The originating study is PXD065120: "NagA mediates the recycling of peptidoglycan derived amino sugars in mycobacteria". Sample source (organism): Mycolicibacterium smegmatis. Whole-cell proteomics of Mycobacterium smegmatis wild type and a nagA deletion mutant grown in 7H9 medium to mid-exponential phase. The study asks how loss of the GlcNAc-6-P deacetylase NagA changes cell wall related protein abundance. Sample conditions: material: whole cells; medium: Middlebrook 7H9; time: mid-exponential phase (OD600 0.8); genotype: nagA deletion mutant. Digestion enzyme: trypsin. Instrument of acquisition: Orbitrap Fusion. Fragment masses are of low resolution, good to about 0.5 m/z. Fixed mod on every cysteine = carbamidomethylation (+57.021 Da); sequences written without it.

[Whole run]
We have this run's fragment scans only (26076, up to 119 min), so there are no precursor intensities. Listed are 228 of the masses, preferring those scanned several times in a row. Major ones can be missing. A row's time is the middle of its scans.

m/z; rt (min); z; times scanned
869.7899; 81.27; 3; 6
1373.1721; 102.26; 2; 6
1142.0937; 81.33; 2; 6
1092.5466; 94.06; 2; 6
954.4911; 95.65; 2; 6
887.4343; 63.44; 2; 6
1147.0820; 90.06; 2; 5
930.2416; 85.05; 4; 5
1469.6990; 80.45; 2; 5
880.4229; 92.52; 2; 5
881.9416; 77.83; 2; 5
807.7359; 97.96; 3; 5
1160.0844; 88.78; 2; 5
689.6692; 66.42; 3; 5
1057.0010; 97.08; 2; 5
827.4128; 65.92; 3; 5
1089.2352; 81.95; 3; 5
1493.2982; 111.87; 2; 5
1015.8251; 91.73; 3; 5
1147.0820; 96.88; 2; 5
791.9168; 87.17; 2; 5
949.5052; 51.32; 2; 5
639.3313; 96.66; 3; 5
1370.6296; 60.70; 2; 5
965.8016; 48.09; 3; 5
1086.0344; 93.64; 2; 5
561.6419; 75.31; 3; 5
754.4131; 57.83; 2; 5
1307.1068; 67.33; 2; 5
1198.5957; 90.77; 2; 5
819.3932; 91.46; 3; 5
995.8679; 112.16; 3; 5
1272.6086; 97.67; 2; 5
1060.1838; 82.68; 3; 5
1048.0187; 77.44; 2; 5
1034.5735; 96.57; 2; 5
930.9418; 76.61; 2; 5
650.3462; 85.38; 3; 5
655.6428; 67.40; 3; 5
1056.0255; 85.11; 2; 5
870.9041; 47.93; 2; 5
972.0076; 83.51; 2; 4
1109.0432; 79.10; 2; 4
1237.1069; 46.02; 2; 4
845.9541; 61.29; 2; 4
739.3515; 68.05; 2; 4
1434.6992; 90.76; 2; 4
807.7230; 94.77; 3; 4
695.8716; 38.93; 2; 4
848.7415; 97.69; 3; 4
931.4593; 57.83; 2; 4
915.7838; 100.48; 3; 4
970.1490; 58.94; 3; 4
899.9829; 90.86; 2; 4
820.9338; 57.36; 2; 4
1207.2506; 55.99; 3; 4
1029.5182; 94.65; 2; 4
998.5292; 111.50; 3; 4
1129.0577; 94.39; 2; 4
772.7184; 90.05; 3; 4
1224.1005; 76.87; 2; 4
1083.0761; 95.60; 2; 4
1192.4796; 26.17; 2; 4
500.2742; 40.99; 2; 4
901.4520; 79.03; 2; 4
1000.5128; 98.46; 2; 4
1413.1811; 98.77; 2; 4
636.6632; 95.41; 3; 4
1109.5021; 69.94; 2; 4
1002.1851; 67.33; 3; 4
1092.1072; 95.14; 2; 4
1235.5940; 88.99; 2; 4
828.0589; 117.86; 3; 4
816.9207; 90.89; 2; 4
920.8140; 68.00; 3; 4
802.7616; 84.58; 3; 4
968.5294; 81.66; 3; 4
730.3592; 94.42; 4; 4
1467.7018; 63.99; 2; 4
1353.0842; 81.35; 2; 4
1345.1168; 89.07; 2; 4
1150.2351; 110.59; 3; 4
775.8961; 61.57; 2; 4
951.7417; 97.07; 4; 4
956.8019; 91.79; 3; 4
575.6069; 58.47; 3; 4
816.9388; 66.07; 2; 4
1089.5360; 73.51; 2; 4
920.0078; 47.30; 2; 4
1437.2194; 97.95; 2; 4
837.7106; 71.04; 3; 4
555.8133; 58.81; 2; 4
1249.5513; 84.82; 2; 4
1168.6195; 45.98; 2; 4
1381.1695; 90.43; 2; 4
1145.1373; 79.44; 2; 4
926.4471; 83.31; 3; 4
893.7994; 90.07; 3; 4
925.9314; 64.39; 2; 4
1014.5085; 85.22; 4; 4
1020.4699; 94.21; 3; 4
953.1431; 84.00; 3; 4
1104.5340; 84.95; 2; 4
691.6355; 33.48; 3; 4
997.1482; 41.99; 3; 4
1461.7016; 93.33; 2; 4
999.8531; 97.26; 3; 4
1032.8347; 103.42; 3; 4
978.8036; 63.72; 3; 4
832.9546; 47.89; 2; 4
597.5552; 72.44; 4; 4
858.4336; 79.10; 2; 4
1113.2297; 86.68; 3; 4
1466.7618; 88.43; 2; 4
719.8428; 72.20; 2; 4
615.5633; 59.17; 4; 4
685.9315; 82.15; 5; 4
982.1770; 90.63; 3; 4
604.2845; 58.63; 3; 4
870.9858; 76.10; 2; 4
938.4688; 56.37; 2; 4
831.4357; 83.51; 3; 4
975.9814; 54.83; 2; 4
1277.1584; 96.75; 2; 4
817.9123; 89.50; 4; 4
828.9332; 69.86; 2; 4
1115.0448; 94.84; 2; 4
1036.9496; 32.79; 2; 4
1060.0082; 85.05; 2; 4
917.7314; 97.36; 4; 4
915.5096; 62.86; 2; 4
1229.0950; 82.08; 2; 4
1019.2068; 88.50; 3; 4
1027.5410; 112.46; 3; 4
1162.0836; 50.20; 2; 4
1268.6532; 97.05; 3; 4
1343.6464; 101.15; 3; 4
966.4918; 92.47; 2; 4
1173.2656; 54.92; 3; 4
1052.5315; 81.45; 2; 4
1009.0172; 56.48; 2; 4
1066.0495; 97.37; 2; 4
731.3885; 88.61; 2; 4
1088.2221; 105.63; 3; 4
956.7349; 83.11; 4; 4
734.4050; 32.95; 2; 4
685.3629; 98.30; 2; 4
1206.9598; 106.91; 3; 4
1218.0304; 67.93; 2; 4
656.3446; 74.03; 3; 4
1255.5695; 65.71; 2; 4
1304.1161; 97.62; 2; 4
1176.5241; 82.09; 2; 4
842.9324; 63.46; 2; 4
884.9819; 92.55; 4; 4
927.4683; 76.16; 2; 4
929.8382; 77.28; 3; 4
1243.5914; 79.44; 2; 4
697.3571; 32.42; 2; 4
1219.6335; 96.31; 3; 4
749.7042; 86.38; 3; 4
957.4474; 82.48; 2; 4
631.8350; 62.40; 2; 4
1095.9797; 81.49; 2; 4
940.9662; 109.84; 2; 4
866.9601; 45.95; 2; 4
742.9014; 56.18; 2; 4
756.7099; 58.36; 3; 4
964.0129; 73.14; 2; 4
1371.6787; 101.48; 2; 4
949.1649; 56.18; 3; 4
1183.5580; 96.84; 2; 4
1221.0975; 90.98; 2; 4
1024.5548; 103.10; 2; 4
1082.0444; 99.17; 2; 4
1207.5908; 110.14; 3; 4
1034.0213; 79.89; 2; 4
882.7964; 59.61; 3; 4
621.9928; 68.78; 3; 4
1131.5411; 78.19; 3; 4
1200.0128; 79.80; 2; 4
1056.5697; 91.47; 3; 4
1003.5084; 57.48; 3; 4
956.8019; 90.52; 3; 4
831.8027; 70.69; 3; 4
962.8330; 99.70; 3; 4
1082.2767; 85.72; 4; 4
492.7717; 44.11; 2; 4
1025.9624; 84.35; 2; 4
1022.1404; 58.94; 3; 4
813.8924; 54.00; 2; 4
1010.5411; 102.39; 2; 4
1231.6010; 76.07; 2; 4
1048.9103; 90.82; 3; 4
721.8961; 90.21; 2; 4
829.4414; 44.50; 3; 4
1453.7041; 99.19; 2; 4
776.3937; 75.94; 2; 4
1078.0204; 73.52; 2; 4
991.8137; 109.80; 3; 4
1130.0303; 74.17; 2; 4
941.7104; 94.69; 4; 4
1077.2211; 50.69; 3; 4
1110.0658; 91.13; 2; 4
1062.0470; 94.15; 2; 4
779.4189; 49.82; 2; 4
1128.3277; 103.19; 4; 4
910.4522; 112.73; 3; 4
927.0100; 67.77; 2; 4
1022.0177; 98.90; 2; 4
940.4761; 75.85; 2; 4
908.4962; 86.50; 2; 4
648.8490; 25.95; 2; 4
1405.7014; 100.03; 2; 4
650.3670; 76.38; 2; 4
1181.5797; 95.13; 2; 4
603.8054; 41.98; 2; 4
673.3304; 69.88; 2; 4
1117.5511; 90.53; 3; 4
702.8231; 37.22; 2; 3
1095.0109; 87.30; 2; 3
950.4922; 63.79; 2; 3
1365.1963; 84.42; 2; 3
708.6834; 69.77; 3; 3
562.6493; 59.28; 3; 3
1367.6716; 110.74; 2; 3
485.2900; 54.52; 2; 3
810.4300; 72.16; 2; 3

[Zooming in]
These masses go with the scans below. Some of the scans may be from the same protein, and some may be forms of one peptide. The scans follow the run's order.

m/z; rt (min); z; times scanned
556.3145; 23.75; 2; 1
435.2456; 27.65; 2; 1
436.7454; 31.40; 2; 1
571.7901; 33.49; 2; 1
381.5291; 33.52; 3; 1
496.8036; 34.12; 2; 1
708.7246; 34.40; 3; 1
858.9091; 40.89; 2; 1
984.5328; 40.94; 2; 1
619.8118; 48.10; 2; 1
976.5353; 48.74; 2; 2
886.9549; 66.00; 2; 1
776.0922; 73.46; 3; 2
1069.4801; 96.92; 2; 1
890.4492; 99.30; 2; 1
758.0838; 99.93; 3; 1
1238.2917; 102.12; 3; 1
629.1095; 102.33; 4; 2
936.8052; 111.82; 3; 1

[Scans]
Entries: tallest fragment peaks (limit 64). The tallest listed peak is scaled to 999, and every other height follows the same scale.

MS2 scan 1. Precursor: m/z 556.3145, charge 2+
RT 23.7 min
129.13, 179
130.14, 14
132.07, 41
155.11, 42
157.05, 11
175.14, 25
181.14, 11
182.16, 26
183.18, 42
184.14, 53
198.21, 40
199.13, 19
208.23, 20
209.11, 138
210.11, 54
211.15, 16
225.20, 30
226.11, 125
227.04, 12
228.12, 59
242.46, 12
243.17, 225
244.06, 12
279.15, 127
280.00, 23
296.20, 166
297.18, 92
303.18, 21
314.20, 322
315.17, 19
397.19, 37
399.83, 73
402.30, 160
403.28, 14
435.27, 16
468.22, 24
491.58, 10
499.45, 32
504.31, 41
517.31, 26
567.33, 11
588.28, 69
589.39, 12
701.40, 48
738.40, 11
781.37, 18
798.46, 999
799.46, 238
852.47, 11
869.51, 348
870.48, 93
Possible sequences:
#1 NKAPIADVAGR, probability 99%
From: DNA-directed RNA polymerase subunit beta' (rpoC, A0QS66)
Assigned peaks: 175.14 = y1, 303.18 = y3, 402.30 = y4, 517.31 = y5, 588.28 = y6, 701.40 = y7, 798.46 = y8, 399.83 = y8(2+), 869.51 = y9, 243.17 = b2, 314.20 = b3, 225.20 = b2-18, 226.11 = b2-17, 296.20 = b3-18, 403.28 = y4 isotope, 589.39 = y6 isotope, 799.46 = y8 isotope, 870.48 = y9 isotope

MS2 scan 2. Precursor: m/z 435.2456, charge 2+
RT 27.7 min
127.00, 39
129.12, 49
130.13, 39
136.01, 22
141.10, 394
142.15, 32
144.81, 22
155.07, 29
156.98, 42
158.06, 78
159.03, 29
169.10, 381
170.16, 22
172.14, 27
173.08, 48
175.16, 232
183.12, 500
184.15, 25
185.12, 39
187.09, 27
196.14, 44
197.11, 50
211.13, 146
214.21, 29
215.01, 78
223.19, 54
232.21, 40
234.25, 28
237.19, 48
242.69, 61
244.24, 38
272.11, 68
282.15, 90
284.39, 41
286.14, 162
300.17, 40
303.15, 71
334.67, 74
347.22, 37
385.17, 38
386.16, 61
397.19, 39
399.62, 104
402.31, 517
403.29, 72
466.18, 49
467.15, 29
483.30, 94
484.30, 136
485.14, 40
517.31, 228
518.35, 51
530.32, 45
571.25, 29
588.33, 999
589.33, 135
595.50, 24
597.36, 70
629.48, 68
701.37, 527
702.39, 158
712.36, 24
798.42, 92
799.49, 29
Compared with scan 1, the neutral mass is about 242.14 Da lighter. Recurring here: scan 1's y1, y3, y4, y5, y6, y7, y8 and y8(2+).
Possible sequences:
#1 APIADVAGR, probability 99%
From: DNA-directed RNA polymerase subunit beta' (rpoC, A0QS66)
Assigned peaks: 175.16 = y1, 232.21 = y2, 303.15 = y3, 402.31 = y4, 517.31 = y5, 588.33 = y6, 701.37 = y7, 798.42 = y8, 399.62 = y8(2+), 169.10 = b2, 282.15 = b3, 158.06 = y1-17, 214.21 = y2-18, 286.14 = y3-17, 571.25 = y6-17, 141.10 = a2, 403.29 = y4 isotope, 518.35 = y5 isotope, 589.33 = y6 isotope, 702.39 = y7 isotope, 799.49 = y8 isotope

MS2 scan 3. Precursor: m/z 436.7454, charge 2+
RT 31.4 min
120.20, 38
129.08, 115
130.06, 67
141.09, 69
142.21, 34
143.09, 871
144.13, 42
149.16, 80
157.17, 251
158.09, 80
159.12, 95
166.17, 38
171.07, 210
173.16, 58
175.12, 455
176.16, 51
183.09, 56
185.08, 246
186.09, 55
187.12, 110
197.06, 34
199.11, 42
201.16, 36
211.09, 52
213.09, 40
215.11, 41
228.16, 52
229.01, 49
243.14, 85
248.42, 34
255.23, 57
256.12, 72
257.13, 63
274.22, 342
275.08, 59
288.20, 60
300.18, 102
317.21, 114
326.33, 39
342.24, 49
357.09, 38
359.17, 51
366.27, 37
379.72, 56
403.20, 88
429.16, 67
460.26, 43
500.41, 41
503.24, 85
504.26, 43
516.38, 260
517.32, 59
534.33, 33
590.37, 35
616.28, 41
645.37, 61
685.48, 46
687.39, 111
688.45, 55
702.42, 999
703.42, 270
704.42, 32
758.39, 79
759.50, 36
Possible sequences:
#1 AVGELEVR, probability 99%
From: Long-chain-fatty-acid--CoA ligase FadD13 (fadD14, I7FJU1)
Assigned peaks: 175.12 = y1, 274.22 = y2, 403.20 = y3, 516.38 = y4, 645.37 = y5, 702.42 = y6, 171.07 = b2, 228.16 = b3, 157.17 = y1-18, 143.09 = a2, 517.32 = y4 isotope, 703.42 = y6 isotope

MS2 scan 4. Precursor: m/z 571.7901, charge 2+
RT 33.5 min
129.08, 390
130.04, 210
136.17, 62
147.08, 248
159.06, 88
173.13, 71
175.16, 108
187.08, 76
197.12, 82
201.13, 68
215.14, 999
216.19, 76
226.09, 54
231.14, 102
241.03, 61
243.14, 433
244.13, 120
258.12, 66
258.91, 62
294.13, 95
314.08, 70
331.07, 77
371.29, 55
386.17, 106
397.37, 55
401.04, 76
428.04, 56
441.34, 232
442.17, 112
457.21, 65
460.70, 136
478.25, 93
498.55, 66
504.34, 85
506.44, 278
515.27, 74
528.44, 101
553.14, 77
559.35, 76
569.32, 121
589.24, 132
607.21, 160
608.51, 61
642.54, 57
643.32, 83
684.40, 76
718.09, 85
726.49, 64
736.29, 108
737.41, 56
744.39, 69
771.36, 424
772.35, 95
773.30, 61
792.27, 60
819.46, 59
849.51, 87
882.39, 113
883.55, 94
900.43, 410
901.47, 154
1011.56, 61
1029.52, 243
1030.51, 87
Possible sequences:
#1 LEESDKFFK, probability 99%
From: DNA-directed RNA polymerase subunit beta' (rpoC, A0QS66)
Assigned peaks: 147.08 = y1, 294.13 = y2, 441.34 = y3, 569.32 = y4, 771.36 = y6, 386.17 = y6(2+), 900.43 = y7, 1029.52 = y8, 515.27 = y8(2+), 243.14 = b2, 849.51 = b7, 129.08 = y1-18, 882.39 = y7-18, 1011.56 = y8-18, 226.09 = b2-17, 215.14 = a2, 772.35 = y6 isotope, 901.47 = y7 isotope, 1030.51 = y8 isotope

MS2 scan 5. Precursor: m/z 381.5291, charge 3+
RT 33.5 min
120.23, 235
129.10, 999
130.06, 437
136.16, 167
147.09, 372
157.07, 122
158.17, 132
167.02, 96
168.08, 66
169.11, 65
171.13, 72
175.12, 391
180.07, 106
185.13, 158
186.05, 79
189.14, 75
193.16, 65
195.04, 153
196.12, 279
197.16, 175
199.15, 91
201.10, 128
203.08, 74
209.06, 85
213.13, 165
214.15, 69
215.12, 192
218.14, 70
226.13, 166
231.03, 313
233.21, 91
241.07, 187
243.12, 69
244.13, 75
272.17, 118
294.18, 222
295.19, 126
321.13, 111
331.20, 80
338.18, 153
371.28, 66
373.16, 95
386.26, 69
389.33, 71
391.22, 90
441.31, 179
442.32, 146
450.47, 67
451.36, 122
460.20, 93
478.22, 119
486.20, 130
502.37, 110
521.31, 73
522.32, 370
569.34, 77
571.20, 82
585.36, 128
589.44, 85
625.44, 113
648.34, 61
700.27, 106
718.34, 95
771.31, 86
The same neutral mass as scan 4, at another charge and at about the same time. Shared peaks include that scan's b2, y1, y2, y3, y4, y6 and y6(2+).
Possible sequences:
#1 LEESDKFFK, probability 99%
From: DNA-directed RNA polymerase subunit beta' (rpoC, A0QS66)
Assigned peaks: 147.09 = y1, 294.18 = y2, 441.31 = y3, 569.34 = y4, 771.31 = y6, 386.26 = y6(2+), 243.12 = b2, 129.10 = y1-18, 215.12 = a2, 120.23 = Imm-F

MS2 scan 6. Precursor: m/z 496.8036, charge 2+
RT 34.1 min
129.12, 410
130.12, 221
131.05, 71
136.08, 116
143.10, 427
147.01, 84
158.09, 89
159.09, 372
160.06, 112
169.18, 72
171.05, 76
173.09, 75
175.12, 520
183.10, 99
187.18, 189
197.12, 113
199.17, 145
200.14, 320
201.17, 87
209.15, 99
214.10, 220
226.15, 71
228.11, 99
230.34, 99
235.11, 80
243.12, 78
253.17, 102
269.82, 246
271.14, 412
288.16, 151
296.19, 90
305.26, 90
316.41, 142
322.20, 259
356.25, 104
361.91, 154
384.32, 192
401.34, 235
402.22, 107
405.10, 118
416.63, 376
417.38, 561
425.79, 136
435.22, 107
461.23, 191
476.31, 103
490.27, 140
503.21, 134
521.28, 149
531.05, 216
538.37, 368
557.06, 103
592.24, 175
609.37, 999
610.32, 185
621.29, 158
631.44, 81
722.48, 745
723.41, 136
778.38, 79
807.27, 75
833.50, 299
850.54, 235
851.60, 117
Possible sequences:
#1 AAQLAHLLR, probability 99%
From: Long-chain-fatty-acid--CoA ligase FadD13 (fadD14, I7FJU1)
Assigned peaks: 175.12 = y1, 288.16 = y2, 401.34 = y3, 538.37 = y4, 269.82 = y4(2+), 609.37 = y5, 305.26 = y5(2+), 722.48 = y6, 361.91 = y6(2+), 850.54 = y7, 425.79 = y7(2+), 143.10 = b2, 271.14 = b3, 592.24 = b6, 158.09 = y1-17, 833.50 = y7-17, 253.17 = b3-18, 243.12 = a3, 356.25 = a4, 384.32 = b4 or y3-17, 610.32 = y5 isotope, 723.41 = y6 isotope, 851.60 = y7 isotope

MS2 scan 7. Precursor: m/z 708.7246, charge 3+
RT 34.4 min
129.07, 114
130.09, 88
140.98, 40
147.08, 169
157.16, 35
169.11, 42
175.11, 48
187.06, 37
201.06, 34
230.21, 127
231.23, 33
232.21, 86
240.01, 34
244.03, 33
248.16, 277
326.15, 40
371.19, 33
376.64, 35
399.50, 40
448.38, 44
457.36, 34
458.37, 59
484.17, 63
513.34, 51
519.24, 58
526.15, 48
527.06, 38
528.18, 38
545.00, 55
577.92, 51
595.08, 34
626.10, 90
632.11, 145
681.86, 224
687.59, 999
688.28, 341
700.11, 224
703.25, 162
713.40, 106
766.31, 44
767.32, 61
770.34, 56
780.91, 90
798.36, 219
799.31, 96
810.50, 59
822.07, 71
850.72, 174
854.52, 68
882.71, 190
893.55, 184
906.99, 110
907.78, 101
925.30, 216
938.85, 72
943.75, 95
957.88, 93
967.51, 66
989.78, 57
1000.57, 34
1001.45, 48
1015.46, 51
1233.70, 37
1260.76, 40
Possible sequences:
#1 RVVAEGGEPAAGRPVLM(ox)GITK, probability 99%
From: DNA-directed RNA polymerase subunit beta' (rpoC, A0QS66)
Assigned peaks: 147.08 = y1, 248.16 = y2, 798.36 = b8, 448.38 = b9(2+), 519.24 = b11(2+), 626.10 = b13(2+), 780.91 = b16(2+), 882.71 = b18(2+), 989.78 = b20(2+), 230.21 = y2-18, 129.07 = a1 or y1-18, 799.31 = b8 isotope

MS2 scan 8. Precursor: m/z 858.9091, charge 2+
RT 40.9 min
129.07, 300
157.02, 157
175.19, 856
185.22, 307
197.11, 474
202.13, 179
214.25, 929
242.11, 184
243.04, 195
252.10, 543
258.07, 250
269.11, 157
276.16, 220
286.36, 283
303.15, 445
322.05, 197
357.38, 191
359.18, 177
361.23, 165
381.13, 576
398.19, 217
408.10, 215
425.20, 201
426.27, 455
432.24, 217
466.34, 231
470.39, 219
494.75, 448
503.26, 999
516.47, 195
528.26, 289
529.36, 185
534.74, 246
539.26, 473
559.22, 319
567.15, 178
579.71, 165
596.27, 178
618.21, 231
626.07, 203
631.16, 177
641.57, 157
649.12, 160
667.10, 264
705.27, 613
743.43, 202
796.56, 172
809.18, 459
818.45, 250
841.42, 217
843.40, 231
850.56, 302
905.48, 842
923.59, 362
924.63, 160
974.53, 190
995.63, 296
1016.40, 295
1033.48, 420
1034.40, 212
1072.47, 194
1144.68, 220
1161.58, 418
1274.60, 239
Possible sequences:
#1 HNELSTLEAEM(ox)AVEK, probability 90%
From: DNA-directed RNA polymerase subunit beta' (rpoC, A0QS66)
Assigned peaks: 276.16 = y2, 252.10 = b2, 381.13 = b3, 995.63 = b9, 129.07 = y1-18, 258.07 = y2-18, 466.34 = a4

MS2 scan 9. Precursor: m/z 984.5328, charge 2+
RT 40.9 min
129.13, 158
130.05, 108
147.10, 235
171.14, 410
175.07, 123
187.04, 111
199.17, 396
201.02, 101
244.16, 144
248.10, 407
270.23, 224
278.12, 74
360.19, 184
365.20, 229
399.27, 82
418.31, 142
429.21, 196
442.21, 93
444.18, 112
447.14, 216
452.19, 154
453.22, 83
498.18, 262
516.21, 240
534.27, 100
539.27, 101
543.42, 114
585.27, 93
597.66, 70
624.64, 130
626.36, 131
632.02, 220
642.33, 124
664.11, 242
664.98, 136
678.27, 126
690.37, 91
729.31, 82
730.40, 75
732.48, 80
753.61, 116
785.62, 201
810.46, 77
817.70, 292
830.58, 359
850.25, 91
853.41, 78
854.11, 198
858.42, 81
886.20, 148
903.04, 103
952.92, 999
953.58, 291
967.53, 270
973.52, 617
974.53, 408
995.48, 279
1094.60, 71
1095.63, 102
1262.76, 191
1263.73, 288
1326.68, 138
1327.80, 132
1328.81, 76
Relative to scan 7, this peptide measures about 156.10 Da lighter. Shared peaks include scan 7's y1 and y2. Moved by the same mass: that scan's b8 to 642.33 (b7 here).
Possible sequences:
#1 VVAEGGEPAAGRPVLM(ox)GITK, probability 99%
From: DNA-directed RNA polymerase subunit beta' (rpoC, A0QS66)
Assigned peaks: 147.10 = y1, 248.10 = y2, 418.31 = y4, 678.27 = y6, 1326.68 = y13, 664.11 = y13(2+), 785.62 = y16(2+), 850.25 = y17(2+), 199.17 = b2, 270.23 = b3, 399.27 = b4, 642.33 = b7, 810.46 = b9, 1094.60 = b12, 129.13 = y1-18, 171.14 = a2, 853.41 = a10, 1327.80 = y13 isotope

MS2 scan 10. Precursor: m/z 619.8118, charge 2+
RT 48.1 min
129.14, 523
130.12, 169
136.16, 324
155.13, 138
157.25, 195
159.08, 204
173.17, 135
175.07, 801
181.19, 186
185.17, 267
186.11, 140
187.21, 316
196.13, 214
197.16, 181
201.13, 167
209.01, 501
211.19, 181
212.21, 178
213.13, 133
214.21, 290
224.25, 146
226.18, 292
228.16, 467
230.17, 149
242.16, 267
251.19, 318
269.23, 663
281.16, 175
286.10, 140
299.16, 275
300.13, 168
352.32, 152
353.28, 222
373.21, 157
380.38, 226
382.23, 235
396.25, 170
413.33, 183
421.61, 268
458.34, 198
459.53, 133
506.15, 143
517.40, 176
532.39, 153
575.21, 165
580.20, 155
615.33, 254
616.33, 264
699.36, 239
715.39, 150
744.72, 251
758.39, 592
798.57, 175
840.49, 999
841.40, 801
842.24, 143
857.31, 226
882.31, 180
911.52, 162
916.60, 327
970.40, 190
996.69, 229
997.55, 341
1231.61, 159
Possible sequences:
#1 HAEGAYEVIHL, probability 90%
From: Long-chain-fatty-acid--CoA ligase FadD13 (fadD14, I7FJU1)
Assigned peaks: 269.23 = y2, 382.23 = y3, 209.01 = b2, 758.39 = b7, 857.31 = b8, 970.40 = b9, 251.19 = y2-18, 181.19 = a2, 136.16 = Imm-Y

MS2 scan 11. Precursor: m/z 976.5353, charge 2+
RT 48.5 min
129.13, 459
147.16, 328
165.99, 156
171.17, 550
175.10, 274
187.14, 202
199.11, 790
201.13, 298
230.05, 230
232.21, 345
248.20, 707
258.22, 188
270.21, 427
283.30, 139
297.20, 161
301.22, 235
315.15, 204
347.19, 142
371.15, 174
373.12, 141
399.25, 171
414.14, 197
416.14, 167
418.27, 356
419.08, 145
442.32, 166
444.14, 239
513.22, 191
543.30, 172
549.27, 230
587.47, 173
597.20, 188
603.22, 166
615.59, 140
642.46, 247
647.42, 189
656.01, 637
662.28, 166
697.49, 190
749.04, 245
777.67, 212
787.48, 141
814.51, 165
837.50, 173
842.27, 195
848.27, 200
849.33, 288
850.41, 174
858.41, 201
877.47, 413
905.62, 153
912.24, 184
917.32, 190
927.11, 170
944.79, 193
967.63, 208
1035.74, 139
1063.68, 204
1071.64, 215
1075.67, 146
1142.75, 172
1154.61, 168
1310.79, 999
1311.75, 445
Relative to scan 9, the neutral mass is about 15.99 Da lighter. Shared peaks include scan 9's b2, b3, b4, b7, y1, y2 and y4. Moved by the same mass, divided by the ion's charge: scan 9's y6 to 662.28, y13 to 1310.79, y13(2+) to 656.01, y16(2+) to 777.67, y17(2+) to 842.27.
Possible sequences:
#1 VVAEGGEPAAGRPVLMGITK, probability 99%
From: DNA-directed RNA polymerase subunit beta' (rpoC, A0QS66)
Assigned peaks: 147.16 = y1, 248.20 = y2, 418.27 = y4, 549.27 = y5, 662.28 = y6, 858.41 = y8, 1071.64 = y10, 1142.75 = y11, 1310.79 = y13, 656.01 = y13(2+), 749.04 = y15(2+), 777.67 = y16(2+), 842.27 = y17(2+), 877.47 = y18(2+), 927.11 = y19(2+), 199.11 = b2, 270.21 = b3, 399.25 = b4, 513.22 = b6, 642.46 = b7, 129.13 = y1-18, 171.17 = a2, 967.63 = prec-18(2+), 1311.75 = y13 isotope

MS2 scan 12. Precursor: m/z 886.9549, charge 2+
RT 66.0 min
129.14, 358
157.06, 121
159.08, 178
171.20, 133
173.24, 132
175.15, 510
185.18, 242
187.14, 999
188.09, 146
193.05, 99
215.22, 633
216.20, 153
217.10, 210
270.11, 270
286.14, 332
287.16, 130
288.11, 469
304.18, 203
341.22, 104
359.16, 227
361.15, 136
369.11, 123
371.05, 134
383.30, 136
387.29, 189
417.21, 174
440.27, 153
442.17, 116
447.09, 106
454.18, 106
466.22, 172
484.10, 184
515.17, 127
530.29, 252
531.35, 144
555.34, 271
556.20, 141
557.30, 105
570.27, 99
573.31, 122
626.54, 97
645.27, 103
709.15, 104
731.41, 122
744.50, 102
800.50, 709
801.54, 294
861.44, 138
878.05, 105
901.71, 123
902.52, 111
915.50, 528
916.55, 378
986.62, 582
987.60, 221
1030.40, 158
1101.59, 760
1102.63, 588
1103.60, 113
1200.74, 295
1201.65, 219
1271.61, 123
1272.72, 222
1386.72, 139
Possible sequences:
#1 TLATDAVDAN(deam)GNVIIER, probability 90%
#2 TLATDAVDANGN(deam)VIIER, probability 5%
The fragments leave the site open.
From: DNA-directed RNA polymerase subunit beta' (rpoC, A0QS66)
Assigned peaks (first sequence): 175.15 = y1, 304.18 = y2, 417.21 = y3, 530.29 = y4, 800.50 = y7, 915.50 = y8, 986.62 = y9, 1101.59 = y10, 1200.74 = y11, 1271.61 = y12, 1386.72 = y13, 744.50 = y14(2+), 215.22 = b2, 286.14 = b3, 387.29 = b4, 573.31 = b6, 1030.40 = b11, 157.06 = y1-18, 555.34 = b6-18, 187.14 = a2, 878.05 = prec-18(2+), 801.54 = y7 isotope, 916.55 = y8 isotope, 987.60 = y9 isotope, 1102.63 = y10 isotope, 1201.65 = y11 isotope

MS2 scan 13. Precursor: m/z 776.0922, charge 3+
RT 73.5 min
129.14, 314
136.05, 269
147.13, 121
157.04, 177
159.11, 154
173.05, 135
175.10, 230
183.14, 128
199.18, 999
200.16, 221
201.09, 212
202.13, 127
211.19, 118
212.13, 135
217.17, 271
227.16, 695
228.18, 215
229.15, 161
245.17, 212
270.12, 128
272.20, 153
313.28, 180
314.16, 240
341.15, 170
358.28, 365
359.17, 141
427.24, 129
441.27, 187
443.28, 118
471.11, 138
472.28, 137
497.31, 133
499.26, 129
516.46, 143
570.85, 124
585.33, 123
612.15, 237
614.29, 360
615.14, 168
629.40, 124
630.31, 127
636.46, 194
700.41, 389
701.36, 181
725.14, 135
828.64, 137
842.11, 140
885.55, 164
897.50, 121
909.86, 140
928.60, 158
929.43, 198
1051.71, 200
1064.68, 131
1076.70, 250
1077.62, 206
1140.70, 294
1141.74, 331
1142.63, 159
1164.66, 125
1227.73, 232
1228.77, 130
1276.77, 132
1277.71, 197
Possible sequences:
#1 ILMLSSNNILSPASGKPLAM(ox)PR, probability 99%
From: DNA-directed RNA polymerase subunit beta' (rpoC, A0QS66)
Assigned peaks: 175.10 = y1, 272.20 = y2, 700.41 = y6, 828.64 = y7, 885.55 = y8, 1140.70 = y11, 570.85 = y11(2+), 1227.73 = y12, 614.29 = y12(2+), 928.60 = y18(2+), 227.16 = b2, 358.28 = b3, 1076.70 = b21(2+), 199.18 = a2, 443.28 = y8(2+) or a4, 701.36 = y6 isotope, 1228.77 = y12 isotope

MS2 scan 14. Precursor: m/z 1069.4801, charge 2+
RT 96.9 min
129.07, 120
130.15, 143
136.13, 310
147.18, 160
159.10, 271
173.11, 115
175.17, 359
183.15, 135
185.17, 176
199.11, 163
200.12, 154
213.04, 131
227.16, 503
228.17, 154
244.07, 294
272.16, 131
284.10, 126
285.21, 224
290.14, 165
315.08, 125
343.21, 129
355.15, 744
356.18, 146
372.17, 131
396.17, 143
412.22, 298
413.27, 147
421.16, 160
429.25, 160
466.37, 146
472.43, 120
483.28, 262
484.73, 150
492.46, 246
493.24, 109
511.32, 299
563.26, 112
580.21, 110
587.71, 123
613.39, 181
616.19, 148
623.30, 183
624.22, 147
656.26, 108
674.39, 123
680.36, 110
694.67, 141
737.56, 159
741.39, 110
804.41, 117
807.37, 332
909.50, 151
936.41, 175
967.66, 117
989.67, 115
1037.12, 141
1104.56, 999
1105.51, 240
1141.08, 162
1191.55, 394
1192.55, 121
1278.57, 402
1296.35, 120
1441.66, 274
Possible sequences:
#1 DAPEQGVYSSPAEAIMAMDR, probability 99%
From: DNA-directed RNA polymerase subunit beta' (rpoC, A0QS66)
Assigned peaks: 175.17 = y1, 290.14 = y2, 421.16 = y3, 623.30 = y5, 807.37 = y7, 936.41 = y8, 1104.56 = y10, 1191.55 = y11, 1278.57 = y12, 1441.66 = y13, 284.10 = b3, 272.16 = y2-18, 580.21 = b6-18, 680.36 = b7-17, 159.10 = a2, 136.13 = Imm-Y, 1105.51 = y10 isotope, 1192.55 = y11 isotope

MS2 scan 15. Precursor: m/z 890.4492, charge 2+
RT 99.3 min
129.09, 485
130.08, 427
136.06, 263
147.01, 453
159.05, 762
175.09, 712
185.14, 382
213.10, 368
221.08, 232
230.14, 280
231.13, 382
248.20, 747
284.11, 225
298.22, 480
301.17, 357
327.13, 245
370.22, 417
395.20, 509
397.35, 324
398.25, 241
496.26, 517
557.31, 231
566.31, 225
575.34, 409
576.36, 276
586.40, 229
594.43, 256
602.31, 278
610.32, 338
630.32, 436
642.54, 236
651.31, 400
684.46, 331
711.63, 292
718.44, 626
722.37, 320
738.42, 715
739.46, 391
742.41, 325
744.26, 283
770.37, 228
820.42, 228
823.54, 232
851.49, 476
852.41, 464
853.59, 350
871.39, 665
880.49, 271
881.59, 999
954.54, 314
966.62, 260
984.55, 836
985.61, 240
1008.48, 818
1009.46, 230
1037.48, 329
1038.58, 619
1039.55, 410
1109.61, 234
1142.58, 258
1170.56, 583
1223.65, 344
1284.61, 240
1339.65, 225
Possible sequences:
#1 ELDRLDEIWNTFTK, probability 99%
From: DNA-directed RNA polymerase subunit beta' (rpoC, A0QS66)
Assigned peaks: 147.01 = y1, 248.20 = y2, 395.20 = y3, 496.26 = y4, 610.32 = y5, 1038.58 = y8, 742.41 = b6, 871.39 = b7, 984.55 = b8, 1170.56 = b9, 1284.61 = b10, 129.09 = y1-18, 230.14 = y2-18, 966.62 = b8-18, 1142.58 = a9, 881.59 = prec-18(2+), 159.05 = Imm-W, 985.61 = b8 isotope, 1039.55 = y8 isotope

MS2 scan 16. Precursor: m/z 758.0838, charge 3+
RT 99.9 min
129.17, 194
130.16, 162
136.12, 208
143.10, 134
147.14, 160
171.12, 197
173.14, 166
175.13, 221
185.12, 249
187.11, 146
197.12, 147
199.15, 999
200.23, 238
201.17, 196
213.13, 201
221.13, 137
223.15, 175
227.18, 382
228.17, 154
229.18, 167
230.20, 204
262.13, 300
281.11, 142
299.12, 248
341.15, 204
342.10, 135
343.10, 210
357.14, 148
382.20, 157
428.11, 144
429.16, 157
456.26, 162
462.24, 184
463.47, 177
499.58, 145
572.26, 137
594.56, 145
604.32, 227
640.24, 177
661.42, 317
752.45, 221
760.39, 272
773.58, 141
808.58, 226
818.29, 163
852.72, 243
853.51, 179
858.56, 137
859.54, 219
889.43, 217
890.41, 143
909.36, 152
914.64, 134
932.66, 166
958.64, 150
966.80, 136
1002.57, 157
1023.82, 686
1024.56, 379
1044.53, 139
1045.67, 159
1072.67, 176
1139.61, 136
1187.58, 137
Possible sequences:
#1 IINDLAERFPMIVVAQTVDK, probability 99%
From: DNA-directed RNA polymerase subunit beta' (rpoC, A0QS66)
Assigned peaks: 147.14 = y1, 262.13 = y2, 462.24 = y4, 661.42 = y6, 760.39 = y7, 859.54 = y8, 852.72 = y15(2+), 966.80 = y17(2+), 1023.82 = y18(2+), 227.18 = b2, 341.15 = b3, 456.26 = b4, 1072.67 = b9, 572.26 = y5-18, 199.15 = a2

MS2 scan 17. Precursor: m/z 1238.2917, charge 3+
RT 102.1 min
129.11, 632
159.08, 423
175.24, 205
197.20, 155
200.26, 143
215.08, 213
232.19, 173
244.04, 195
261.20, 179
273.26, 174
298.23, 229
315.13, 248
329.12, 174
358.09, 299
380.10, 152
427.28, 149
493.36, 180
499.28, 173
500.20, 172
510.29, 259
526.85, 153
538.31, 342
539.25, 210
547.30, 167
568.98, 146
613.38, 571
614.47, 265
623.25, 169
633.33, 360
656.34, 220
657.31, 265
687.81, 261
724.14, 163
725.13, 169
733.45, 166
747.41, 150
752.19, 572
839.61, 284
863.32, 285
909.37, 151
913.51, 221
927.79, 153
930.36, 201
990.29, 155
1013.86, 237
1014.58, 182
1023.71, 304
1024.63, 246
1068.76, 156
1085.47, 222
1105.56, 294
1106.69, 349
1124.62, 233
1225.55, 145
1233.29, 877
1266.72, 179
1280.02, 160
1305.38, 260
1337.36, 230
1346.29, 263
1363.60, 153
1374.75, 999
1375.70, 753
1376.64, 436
Possible sequences:
#1 LTELRPPTDLEAQLFENGWKPGDAWTAETTLGR, probability 99%
From: DNA-directed RNA polymerase subunit beta' (rpoC, A0QS66)
Assigned peaks: 175.24 = y1, 232.19 = y2, 547.30 = y5, 747.41 = y7, 1105.56 = y10, 1374.75 = y13, 752.19 = y14(2+), 1068.76 = y19(2+), 215.08 = b2, 613.38 = b5, 1023.71 = b9, 568.98 = b10(2+), 633.33 = b11(2+), 863.32 = b15(2+), 927.79 = b16(2+), 197.20 = b2-18, 159.08 = Imm-W, 614.47 = b5 isotope, 1024.63 = b9 isotope, 1375.70 = y13 isotope

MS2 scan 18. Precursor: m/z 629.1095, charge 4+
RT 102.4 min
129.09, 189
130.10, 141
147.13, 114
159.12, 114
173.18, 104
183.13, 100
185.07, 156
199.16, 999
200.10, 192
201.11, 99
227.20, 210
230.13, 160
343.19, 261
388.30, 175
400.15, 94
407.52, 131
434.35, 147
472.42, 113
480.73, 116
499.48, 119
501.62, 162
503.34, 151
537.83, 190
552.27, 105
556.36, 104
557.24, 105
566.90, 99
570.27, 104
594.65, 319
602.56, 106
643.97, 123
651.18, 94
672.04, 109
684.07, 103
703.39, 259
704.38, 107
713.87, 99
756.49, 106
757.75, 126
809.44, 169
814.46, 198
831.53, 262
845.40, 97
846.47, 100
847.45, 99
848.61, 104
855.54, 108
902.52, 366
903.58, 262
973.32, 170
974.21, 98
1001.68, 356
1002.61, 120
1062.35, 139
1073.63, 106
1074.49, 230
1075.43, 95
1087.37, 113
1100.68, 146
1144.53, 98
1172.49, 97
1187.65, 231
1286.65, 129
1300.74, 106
Relative to scan 16, this peptide measures about 241.18 Da heavier. Shared peaks include scan 16's b2 and y1. Shifted by that mass: that scan's y2 to 503.34 (y4 here), y4 to 703.39 (y6 here), y6 to 902.52 (y8 here), y7 to 1001.68 (y9 here), y8 to 1100.68 (y10 here).
Possible sequences:
#1 IINDLAERFPMIVVAQTVDKLK, probability 99%
From: DNA-directed RNA polymerase subunit beta' (rpoC, A0QS66)
Assigned peaks: 147.13 = y1, 388.30 = y3, 503.34 = y4, 703.39 = y6, 831.53 = y7, 902.52 = y8, 1001.68 = y9, 1100.68 = y10, 973.32 = y17(2+), 1087.37 = y19(2+), 227.20 = b2, 1300.74 = b11, 651.18 = b11(2+), 129.09 = y1-18, 814.46 = y7-17, 552.27 = b5-17, 199.16 = a2, 704.38 = y6 isotope, 903.58 = y8 isotope, 1002.61 = y9 isotope

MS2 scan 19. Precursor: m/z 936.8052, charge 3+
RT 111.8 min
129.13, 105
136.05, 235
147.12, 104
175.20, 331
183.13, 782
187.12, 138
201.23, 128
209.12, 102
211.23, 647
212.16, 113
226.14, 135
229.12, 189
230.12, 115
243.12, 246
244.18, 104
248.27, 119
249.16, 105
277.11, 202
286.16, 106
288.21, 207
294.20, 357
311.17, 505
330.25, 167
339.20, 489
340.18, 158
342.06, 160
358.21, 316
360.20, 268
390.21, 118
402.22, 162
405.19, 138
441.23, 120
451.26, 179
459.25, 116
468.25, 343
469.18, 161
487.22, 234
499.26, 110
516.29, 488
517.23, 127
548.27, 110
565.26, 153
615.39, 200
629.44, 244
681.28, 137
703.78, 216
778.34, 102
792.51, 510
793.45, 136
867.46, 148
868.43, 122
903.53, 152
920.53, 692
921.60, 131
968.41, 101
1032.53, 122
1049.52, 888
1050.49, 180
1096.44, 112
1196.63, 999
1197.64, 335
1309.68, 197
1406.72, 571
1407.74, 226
Possible sequences:
#1 LDMVTGLYYLTTLVEGATGEYQAATK, probability 90%
From: DNA-directed RNA polymerase subunit beta' (rpoC, A0QS66)
Assigned peaks: 147.12 = y1, 248.27 = y2, 390.21 = y4, 681.28 = y6, 867.46 = y8, 968.41 = y9, 1096.44 = y11, 229.12 = b2, 360.20 = b3, 459.25 = b4, 792.51 = b14(2+), 129.13 = y1-18, 211.23 = b2-18, 342.06 = b3-18, 441.23 = b4-18, 201.23 = a2, 136.05 = Imm-Y

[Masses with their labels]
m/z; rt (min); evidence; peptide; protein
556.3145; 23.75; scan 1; NKAPIADVAGR; rpoC
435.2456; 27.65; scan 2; APIADVAGR; rpoC
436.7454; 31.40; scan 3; AVGELEVR; fadD14
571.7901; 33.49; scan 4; LEESDKFFK; rpoC
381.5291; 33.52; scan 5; LEESDKFFK; rpoC
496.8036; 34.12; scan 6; AAQLAHLLR; fadD14
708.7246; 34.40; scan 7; RVVAEGGEPAAGRPVLM(ox)GITK; rpoC
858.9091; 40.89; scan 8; HNELSTLEAEM(ox)AVEK; rpoC
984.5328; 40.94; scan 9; VVAEGGEPAAGRPVLM(ox)GITK; rpoC
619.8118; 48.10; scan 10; HAEGAYEVIHL; fadD14
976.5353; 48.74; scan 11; VVAEGGEPAAGRPVLMGITK; rpoC
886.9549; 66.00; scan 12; TLATDAVDAN(deam)GNVIIER (site uncertain); rpoC
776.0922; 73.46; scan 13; ILMLSSNNILSPASGKPLAM(ox)PR; rpoC
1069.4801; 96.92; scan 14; DAPEQGVYSSPAEAIMAMDR; rpoC
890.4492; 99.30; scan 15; ELDRLDEIWNTFTK; rpoC
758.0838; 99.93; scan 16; IINDLAERFPMIVVAQTVDK; rpoC
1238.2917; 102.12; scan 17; LTELRPPTDLEAQLFENGWKPGDAWTAETTLGR; rpoC
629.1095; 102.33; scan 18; IINDLAERFPMIVVAQTVDKLK; rpoC
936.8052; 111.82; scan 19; LDMVTGLYYLTTLVEGATGEYQAATK; rpoC

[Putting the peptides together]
- Scans 1, 2, 4, 5, 7, 8, 9, 11, 12, 13, 14, 15, 16, 17, 18 and 19: 14 peptides of DNA-directed RNA polymerase subunit beta' (rpoC, A0QS66). These scans cover residues 145-159, 215-228, 557-624, 637-669, 695-716, 923-939, 1043-1053, 1056-1064 and 1193-1213 of its 1317 residues.
- Scans 3, 6 and 10: 3 peptides of Long-chain-fatty-acid--CoA ligase FadD13 (fadD14, I7FJU1). These scans cover residues 49-57, 383-390 and 532-542 of its 542 residues.